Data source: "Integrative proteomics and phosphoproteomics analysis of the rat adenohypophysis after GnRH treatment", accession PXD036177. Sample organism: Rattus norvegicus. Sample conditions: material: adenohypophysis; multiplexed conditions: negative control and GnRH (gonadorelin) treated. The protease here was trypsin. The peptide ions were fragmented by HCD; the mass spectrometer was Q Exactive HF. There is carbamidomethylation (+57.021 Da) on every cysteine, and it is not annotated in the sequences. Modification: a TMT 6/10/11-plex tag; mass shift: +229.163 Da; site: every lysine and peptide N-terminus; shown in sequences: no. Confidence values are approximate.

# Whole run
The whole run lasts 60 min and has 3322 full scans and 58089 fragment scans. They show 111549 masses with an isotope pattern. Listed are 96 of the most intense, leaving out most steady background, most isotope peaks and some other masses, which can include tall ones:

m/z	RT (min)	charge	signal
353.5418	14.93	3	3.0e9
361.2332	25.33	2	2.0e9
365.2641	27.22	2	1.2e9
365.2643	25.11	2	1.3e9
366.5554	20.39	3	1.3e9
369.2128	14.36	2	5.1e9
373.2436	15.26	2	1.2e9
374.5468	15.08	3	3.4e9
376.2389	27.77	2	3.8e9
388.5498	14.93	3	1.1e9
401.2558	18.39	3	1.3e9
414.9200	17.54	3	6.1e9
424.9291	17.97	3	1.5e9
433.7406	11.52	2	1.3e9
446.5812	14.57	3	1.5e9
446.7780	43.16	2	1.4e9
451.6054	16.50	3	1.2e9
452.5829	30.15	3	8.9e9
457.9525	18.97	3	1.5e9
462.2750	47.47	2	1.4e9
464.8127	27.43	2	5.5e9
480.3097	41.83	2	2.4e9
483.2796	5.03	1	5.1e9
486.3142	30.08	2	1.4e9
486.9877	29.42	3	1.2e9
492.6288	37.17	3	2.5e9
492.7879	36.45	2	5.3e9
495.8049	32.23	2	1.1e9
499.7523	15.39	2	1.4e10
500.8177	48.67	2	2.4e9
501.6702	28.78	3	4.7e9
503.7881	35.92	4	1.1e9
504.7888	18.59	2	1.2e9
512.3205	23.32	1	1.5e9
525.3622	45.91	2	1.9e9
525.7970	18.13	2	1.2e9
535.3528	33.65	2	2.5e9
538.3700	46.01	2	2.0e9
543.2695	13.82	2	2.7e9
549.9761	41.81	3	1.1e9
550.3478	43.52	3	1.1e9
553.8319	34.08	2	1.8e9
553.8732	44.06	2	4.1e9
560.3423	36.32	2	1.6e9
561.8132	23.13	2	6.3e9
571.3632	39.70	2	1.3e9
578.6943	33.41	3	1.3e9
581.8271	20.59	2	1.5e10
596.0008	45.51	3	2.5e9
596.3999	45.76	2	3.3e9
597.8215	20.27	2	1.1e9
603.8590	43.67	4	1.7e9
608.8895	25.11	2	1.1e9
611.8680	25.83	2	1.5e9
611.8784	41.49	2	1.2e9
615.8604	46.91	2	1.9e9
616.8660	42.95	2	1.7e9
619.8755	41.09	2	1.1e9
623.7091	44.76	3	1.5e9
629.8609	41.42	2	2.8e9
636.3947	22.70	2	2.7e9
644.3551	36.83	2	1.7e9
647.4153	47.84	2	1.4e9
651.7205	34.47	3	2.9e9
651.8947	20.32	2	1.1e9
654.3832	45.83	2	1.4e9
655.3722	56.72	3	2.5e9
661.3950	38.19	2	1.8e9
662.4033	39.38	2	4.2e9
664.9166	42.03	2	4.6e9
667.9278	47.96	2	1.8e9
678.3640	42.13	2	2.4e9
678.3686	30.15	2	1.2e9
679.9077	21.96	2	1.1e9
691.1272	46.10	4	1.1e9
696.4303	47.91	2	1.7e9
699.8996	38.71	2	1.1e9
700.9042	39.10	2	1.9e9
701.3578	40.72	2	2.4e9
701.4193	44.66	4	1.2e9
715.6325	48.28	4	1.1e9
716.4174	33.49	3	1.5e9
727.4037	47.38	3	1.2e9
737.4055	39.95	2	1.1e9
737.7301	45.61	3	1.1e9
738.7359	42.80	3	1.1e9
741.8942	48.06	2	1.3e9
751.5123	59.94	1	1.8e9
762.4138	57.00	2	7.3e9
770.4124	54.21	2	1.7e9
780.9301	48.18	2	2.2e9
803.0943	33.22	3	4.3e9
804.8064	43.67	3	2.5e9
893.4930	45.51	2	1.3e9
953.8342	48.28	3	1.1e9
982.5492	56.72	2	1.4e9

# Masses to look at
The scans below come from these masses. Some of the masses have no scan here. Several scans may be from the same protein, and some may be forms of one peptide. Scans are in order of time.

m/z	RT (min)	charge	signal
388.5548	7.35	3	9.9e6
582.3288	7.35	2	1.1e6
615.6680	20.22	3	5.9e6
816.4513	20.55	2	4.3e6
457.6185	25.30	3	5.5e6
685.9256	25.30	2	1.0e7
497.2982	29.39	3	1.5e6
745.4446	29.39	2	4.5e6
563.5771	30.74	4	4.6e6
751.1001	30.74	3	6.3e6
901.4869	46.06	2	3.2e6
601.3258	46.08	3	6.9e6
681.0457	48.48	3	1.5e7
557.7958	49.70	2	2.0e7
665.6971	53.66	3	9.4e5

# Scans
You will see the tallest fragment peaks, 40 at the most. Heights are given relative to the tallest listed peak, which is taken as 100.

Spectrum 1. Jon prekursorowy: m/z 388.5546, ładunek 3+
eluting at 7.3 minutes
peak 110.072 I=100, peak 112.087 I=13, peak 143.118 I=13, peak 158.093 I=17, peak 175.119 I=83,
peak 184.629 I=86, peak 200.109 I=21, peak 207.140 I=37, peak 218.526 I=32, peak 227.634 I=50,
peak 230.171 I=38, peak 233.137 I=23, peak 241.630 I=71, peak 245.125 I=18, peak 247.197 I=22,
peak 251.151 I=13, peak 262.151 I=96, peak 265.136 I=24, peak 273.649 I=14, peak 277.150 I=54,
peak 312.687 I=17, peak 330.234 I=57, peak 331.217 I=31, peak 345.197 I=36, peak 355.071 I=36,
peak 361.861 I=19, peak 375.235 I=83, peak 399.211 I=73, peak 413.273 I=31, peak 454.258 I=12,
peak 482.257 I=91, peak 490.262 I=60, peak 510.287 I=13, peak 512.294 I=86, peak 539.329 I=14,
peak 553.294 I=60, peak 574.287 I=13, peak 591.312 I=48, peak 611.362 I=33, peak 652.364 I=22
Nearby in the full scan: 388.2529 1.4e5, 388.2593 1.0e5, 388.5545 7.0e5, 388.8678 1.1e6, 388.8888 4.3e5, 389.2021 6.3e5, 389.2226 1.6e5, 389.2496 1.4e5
Peak identities:
175.119	y1
262.151	y2
399.211	y3
200.109	y3++
512.294	y4
611.362	y5
345.197	b1
482.257	b2
241.630	b2++
553.294	b3
277.150	b3++
652.364	b4
158.093	y1-NH3
245.125	y2-NH3
454.258	a2
251.151	int LH
110.072	immonium H
112.087	immonium R-NH3
230.171	tag ion
ID: DHAVLHSR
Posterior probability: 0.99

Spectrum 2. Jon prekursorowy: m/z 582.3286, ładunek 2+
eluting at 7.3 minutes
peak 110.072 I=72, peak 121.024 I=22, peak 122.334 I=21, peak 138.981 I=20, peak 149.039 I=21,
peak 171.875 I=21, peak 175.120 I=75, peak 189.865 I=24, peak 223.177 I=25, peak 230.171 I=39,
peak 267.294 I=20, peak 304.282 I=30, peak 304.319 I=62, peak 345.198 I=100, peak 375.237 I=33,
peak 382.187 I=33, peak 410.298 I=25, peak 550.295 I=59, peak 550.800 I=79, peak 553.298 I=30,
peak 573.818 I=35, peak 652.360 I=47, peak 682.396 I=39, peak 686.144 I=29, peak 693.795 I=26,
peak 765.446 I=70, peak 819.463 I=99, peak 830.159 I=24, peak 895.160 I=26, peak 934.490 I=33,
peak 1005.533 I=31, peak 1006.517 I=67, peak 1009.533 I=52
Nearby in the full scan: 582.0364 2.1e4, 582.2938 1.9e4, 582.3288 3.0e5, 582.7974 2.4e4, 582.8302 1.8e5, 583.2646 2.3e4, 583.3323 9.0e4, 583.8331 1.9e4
The same neutral mass as scan 1, in a different charge state and at about the same time. Recurring here: scan 1's b1, b3, b4 and y1.
Peak identities:
175.120	y1
682.396	y6
819.463	y7
345.198	b1
553.298	b3
652.360	b4
765.446	b5
382.187	y3-NH3
573.818	prec-NH3++
110.072	immonium H
230.171	tag ion
ID: DHAVLHSR
Posterior probability: 0.99

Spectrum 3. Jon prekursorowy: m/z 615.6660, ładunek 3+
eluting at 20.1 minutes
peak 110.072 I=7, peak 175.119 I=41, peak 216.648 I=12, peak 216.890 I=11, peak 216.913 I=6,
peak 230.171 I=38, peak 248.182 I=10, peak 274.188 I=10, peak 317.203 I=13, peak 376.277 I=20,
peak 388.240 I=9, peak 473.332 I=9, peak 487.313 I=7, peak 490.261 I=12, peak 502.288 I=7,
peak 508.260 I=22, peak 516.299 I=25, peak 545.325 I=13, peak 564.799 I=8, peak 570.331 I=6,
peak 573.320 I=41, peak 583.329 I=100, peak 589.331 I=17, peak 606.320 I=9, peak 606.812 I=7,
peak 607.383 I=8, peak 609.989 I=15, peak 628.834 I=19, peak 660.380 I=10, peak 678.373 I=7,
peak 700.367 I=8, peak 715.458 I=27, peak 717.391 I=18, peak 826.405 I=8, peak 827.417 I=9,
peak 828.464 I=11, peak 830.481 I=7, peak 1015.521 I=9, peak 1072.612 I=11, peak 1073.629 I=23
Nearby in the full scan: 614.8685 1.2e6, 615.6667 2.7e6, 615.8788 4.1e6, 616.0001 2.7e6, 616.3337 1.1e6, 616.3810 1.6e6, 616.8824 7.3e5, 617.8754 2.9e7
Peak identities:
175.119	y1
490.261	y4
589.331	y5
717.391	y6
830.481	y7
1015.521	b7
508.260	b7++
564.799	b8++
628.834	b9++
678.373	b10++
700.367	y6-NH3
827.417	b13-NH3++
609.989	prec-NH3+++
230.171	tag ion
ID: RANENSNIQVLSDR
Posterior probability: 0.90

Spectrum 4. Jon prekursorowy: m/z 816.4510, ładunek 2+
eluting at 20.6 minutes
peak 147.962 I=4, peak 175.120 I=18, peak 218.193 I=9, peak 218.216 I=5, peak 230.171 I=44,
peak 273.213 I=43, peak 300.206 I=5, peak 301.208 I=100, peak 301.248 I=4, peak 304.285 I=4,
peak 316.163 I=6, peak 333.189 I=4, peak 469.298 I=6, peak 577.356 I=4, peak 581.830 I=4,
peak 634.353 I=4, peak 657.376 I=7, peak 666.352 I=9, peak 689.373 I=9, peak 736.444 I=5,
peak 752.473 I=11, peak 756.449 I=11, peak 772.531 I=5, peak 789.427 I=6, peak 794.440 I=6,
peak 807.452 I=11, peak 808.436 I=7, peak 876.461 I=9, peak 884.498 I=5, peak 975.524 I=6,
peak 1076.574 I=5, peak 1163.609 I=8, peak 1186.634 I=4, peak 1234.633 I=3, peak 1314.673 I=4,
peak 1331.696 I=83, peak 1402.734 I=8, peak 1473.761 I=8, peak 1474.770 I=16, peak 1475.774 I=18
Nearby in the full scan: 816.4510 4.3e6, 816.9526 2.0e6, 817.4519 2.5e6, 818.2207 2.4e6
Peak identities:
175.120	y1
333.189	y3
634.353	y6
876.461	y8
975.524	y9
1076.574	y10
1163.609	y11
1234.633	y12
1331.696	y13
666.352	y13++
301.208	b1
469.298	b3
657.376	b5
756.449	b6
884.498	b7
1186.634	b10
316.163	y3-NH3
1314.673	y13-NH3
273.213	a1
807.452	prec-H2O++
230.171	tag ion
ID: APASTVQNSTISAR
Posterior probability: 0.99

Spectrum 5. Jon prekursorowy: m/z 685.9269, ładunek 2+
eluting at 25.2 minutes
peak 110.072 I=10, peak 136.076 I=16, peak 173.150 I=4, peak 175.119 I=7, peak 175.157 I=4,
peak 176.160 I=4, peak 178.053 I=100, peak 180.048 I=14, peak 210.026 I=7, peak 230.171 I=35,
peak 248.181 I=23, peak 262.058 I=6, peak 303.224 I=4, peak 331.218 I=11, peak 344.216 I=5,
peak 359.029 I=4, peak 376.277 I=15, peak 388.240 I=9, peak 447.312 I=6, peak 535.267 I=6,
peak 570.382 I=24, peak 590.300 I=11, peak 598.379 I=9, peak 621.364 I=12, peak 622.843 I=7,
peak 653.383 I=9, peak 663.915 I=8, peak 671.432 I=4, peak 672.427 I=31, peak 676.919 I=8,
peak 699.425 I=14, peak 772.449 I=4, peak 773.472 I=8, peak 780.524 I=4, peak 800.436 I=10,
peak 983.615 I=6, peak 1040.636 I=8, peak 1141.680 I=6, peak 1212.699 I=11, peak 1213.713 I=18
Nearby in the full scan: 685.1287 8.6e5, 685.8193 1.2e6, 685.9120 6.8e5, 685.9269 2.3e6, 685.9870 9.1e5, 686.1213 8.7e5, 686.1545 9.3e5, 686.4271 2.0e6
Peak identities:
376.277	y1
447.312	y2
672.427	y4
773.472	y5
983.615	y7
1040.636	y8
331.218	b1
388.240	b2
598.379	b4
699.425	b5
303.224	a1
671.432	a5
676.919	prec-H2O++
230.171	tag ion
ID: TGPITPQAK
Posterior probability: 0.99
Looks chimeric with: SSGEPLPPK [z=2] - y3 570.382, b4 590.300, y5 780.524, b6 800.436

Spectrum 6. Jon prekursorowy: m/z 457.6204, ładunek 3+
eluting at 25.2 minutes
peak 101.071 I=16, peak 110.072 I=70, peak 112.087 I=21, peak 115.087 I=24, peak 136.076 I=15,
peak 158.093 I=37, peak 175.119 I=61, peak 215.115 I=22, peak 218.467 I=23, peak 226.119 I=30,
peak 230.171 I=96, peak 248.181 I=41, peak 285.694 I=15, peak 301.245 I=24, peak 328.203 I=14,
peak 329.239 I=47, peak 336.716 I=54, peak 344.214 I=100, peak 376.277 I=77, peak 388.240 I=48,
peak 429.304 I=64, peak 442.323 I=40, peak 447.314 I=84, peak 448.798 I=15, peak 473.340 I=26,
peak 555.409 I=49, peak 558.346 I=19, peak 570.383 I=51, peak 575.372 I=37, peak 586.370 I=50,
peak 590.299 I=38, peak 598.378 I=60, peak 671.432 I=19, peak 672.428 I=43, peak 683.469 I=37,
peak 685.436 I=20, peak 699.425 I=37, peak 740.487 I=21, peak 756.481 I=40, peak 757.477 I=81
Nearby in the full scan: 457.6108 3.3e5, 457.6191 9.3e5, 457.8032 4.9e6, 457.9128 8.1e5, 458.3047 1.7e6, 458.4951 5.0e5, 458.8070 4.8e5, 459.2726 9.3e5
Same neutral mass as scan 5, at another charge and at about the same time. The peaks in common include scan 5's b2, b4, b5, y1, y2 and y4.
Peak identities:
376.277	y1
447.314	y2
575.372	y3
672.428	y4
336.716	y4++
388.240	b2
598.378	b4
699.425	b5
429.304	y2-H2O
558.346	y3-NH3
328.203	y4-NH3++
570.383	a4
671.432	a5
101.071	immonium Q
230.171	tag ion
ID: TGPITPQAK
Posterior probability: 0.99

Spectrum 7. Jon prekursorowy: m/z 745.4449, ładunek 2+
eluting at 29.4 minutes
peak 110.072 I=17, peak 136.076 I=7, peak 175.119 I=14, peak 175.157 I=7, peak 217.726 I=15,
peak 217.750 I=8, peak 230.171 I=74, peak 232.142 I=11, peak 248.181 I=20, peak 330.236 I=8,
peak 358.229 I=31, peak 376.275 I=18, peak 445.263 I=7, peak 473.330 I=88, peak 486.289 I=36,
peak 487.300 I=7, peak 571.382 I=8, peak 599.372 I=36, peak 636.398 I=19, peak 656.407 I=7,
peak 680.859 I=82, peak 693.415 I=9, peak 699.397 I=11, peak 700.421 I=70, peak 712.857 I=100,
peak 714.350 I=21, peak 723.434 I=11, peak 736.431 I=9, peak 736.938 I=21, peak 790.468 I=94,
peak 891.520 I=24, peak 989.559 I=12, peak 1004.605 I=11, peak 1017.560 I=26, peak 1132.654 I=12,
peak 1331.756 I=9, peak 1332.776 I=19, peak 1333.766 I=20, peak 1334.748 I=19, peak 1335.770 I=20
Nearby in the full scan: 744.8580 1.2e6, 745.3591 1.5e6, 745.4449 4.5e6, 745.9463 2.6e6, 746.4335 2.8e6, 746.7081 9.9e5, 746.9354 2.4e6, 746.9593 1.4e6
Peak identities:
376.275	y1
473.330	y2
636.398	y3
693.415	y4
790.468	y5
891.520	y6
1004.605	y7
1132.654	y8
358.229	b1
486.289	b2
599.372	b3
700.421	b4
1017.560	b7
330.236	a1
571.382	a3
989.559	a7
736.938	prec-NH3++
136.076	immonium Y
230.171	tag ion
ID: QQLTPGYPK
Posterior probability: 0.99

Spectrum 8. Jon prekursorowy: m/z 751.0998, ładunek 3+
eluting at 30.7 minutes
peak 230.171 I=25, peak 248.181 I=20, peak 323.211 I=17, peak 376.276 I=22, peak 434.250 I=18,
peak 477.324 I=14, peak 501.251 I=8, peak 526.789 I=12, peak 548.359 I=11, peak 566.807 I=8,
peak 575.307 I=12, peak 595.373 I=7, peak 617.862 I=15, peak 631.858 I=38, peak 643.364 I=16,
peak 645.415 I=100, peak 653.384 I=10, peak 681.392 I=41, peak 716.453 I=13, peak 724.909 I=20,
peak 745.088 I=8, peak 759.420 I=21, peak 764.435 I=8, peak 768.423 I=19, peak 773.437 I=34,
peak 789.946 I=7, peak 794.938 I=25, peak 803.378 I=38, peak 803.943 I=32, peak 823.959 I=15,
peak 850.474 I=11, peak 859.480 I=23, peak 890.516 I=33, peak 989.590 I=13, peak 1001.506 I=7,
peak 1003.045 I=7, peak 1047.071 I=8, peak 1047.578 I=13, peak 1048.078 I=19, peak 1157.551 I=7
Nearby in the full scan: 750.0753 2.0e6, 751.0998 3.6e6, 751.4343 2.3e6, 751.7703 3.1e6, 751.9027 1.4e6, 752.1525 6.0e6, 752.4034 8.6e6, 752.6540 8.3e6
Peak identities:
376.276	y1
477.324	y2
548.359	y3
645.415	y4
323.211	y4++
716.453	y5
890.516	y7
989.590	y8
434.250	b6++
526.789	b8++
631.858	b10++
681.392	b11++
724.909	b12++
768.423	b13++
803.943	b14++
789.946	y14-H2O++
566.807	b9-NH3++
759.420	b13-H2O++
794.938	b14-H2O++
230.171	tag ion
ID: ATPRPDANPLVSSAPATK
Posterior probability: 0.99

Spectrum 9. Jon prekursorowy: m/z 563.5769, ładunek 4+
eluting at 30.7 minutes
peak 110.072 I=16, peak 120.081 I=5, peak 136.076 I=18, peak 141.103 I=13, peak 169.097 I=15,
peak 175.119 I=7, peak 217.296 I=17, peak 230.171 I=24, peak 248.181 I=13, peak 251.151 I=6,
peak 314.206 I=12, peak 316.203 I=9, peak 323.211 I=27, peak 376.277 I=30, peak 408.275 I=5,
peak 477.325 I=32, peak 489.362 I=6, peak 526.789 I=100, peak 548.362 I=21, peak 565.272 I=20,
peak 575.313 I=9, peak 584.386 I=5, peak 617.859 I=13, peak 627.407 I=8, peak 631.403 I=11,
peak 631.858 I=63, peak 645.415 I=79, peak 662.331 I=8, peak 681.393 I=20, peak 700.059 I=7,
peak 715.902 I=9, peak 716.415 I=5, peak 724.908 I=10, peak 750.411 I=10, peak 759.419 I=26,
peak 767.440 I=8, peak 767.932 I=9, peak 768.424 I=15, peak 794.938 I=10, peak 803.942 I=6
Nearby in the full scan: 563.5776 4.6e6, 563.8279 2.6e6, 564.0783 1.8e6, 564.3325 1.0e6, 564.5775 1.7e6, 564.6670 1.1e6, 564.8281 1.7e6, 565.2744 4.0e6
Same neutral mass as scan 8, at another charge and at about the same time. The peaks in common include scan 8's b12++, b13++, b14++, y1, y2, y3, y4 and y4++.
Peak identities:
376.277	y1
477.325	y2
548.362	y3
645.415	y4
323.211	y4++
526.789	b8++
575.313	b9++
631.858	b10++
681.393	b11++
724.908	b12++
768.424	b13++
803.942	b14++
627.407	y4-H2O
314.206	y4-H2O++
715.902	b12-H2O++
759.419	b13-H2O++
794.938	b14-H2O++
141.103	int AP-CO
169.097	int AP
230.171	tag ion
ID: ATPRPDANPLVSSAPATK
Posterior probability: 0.99

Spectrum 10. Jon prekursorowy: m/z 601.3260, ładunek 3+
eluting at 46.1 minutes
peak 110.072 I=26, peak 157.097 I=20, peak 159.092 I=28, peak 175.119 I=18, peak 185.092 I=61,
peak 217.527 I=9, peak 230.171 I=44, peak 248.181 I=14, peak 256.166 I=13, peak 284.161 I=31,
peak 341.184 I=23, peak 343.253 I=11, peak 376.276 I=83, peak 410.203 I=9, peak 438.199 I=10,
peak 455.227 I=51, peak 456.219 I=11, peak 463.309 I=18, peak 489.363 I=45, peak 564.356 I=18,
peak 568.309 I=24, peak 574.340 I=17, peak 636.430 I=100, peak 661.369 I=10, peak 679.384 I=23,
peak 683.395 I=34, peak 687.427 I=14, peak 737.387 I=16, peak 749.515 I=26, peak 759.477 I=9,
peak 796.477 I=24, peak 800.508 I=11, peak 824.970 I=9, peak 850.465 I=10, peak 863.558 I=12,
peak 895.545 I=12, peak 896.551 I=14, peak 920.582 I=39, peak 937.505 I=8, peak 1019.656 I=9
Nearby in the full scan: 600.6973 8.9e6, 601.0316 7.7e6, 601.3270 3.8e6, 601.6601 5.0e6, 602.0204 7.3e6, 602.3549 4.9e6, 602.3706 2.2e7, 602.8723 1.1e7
Peak identities:
376.276	y1
463.309	y2
564.356	y3
679.384	y4
737.387	b5
850.465	b6
937.505	b7
661.369	y4-H2O
159.092	immonium W
230.171	tag ion
ID: M[+15.9949]FVGGLSWDTSK
Posterior probability: 0.99

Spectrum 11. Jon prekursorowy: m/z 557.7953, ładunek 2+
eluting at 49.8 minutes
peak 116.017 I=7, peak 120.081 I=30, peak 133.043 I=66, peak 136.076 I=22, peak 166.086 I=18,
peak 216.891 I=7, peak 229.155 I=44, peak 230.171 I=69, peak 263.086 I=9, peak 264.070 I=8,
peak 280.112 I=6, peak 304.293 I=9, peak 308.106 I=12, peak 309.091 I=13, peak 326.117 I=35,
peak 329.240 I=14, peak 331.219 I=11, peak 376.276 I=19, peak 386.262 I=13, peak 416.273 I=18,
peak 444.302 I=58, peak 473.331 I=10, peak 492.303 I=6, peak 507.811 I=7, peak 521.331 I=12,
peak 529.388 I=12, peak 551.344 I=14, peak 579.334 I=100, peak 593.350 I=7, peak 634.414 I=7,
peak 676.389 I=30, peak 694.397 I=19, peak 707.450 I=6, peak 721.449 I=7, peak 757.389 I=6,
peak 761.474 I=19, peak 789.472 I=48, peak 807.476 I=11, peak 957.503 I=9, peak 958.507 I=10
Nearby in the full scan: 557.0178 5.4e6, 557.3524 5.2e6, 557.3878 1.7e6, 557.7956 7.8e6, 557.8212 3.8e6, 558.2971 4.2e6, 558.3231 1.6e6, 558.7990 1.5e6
Peak identities:
166.086	y1
326.117	y2
329.240	b1
416.273	b2
579.334	b3
676.389	b4
789.472	b5
308.106	y2-H2O
551.344	a3
761.474	a5
120.081	immonium F
133.043	immonium C(cam)
136.076	immonium Y
230.171	tag ion
ID: VSYPLCF
Posterior probability: 0.99

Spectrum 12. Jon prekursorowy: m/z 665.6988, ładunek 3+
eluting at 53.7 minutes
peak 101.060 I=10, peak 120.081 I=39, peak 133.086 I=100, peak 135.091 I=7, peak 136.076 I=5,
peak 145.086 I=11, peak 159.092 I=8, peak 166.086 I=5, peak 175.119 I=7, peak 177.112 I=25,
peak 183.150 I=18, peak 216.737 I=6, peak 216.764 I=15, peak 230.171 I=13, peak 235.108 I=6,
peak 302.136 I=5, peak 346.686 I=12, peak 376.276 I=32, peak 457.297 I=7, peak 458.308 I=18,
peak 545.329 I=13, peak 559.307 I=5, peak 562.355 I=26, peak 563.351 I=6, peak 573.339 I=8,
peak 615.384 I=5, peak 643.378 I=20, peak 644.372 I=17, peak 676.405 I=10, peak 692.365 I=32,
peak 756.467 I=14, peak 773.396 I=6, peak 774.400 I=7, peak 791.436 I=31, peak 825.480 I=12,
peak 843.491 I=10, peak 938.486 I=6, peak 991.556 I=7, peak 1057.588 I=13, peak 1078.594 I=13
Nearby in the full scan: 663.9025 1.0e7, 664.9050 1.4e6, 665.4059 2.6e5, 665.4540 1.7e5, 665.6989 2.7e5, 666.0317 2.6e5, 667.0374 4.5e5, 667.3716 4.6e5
Peak identities:
376.276	y1
562.355	y2
676.405	y3
791.436	y4
938.486	y5
457.297	b2
643.378	b3
756.467	b4
843.491	b5
1057.588	b7
545.329	y2-NH3
774.400	y4-NH3
825.480	b5-H2O
615.384	a3
302.136	int SVD
120.081	immonium F
159.092	immonium W
230.171	tag ion
ID: LNWLSVDFN[+0.9840]NWK
Posterior probability: 0.85
Competing matches: LNWLSVDFNN[+0.9840]WK (confidence 0.15)
Too few site-determining ions to place the modification firmly.

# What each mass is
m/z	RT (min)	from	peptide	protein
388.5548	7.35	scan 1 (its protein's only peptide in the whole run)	DHAVLHSR	Adpgk (rests on one peptide)
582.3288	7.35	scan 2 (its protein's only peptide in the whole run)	DHAVLHSR	Adpgk (rests on one peptide)
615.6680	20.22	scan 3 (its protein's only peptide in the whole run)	RANENSNIQVLSDR	Fip1l1 (rests on one peptide)
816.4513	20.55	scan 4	APASTVQNSTISAR	Treacher Collins Franceschetti syndrome 1, homolog (Predicted), isoform CRA_a (A6IXE0)
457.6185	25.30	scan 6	TGPITPQAK	Treacher Collins Franceschetti syndrome 1, homolog (Predicted), isoform CRA_a (A6IXE0)
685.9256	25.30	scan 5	TGPITPQAK	Treacher Collins Franceschetti syndrome 1, homolog (Predicted), isoform CRA_a (A6IXE0)
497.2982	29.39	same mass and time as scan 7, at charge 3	QQLTPGYPK	Treacher Collins Franceschetti syndrome 1, homolog (Predicted), isoform CRA_a (A6IXE0)
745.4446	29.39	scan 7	QQLTPGYPK	Treacher Collins Franceschetti syndrome 1, homolog (Predicted), isoform CRA_a (A6IXE0)
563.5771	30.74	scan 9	ATPRPDANPLVSSAPATK	Treacher Collins Franceschetti syndrome 1, homolog (Predicted), isoform CRA_a (A6IXE0)
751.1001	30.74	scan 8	ATPRPDANPLVSSAPATK	Treacher Collins Franceschetti syndrome 1, homolog (Predicted), isoform CRA_a (A6IXE0)
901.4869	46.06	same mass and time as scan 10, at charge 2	M[+15.9949]FVGGLSWDTSK	Hnrnpab
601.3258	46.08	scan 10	M[+15.9949]FVGGLSWDTSK	Hnrnpab
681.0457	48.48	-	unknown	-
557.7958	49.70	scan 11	VSYPLCF	Gmfb (or a close relative)
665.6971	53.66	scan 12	LNWLSVDFN[+0.9840]NWK (site uncertain)	Ptges3

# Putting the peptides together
- Scans 4, 5, 6, 7, 8 and 9: 4 peptides of Treacher Collins Franceschetti syndrome 1, homolog (Predicted), isoform CRA_a (Tcof1_predicted, A6IXE0). These scans cover residues 311-319, 712-725, 1013-1021 and 1101-1118 of its 1395 residues.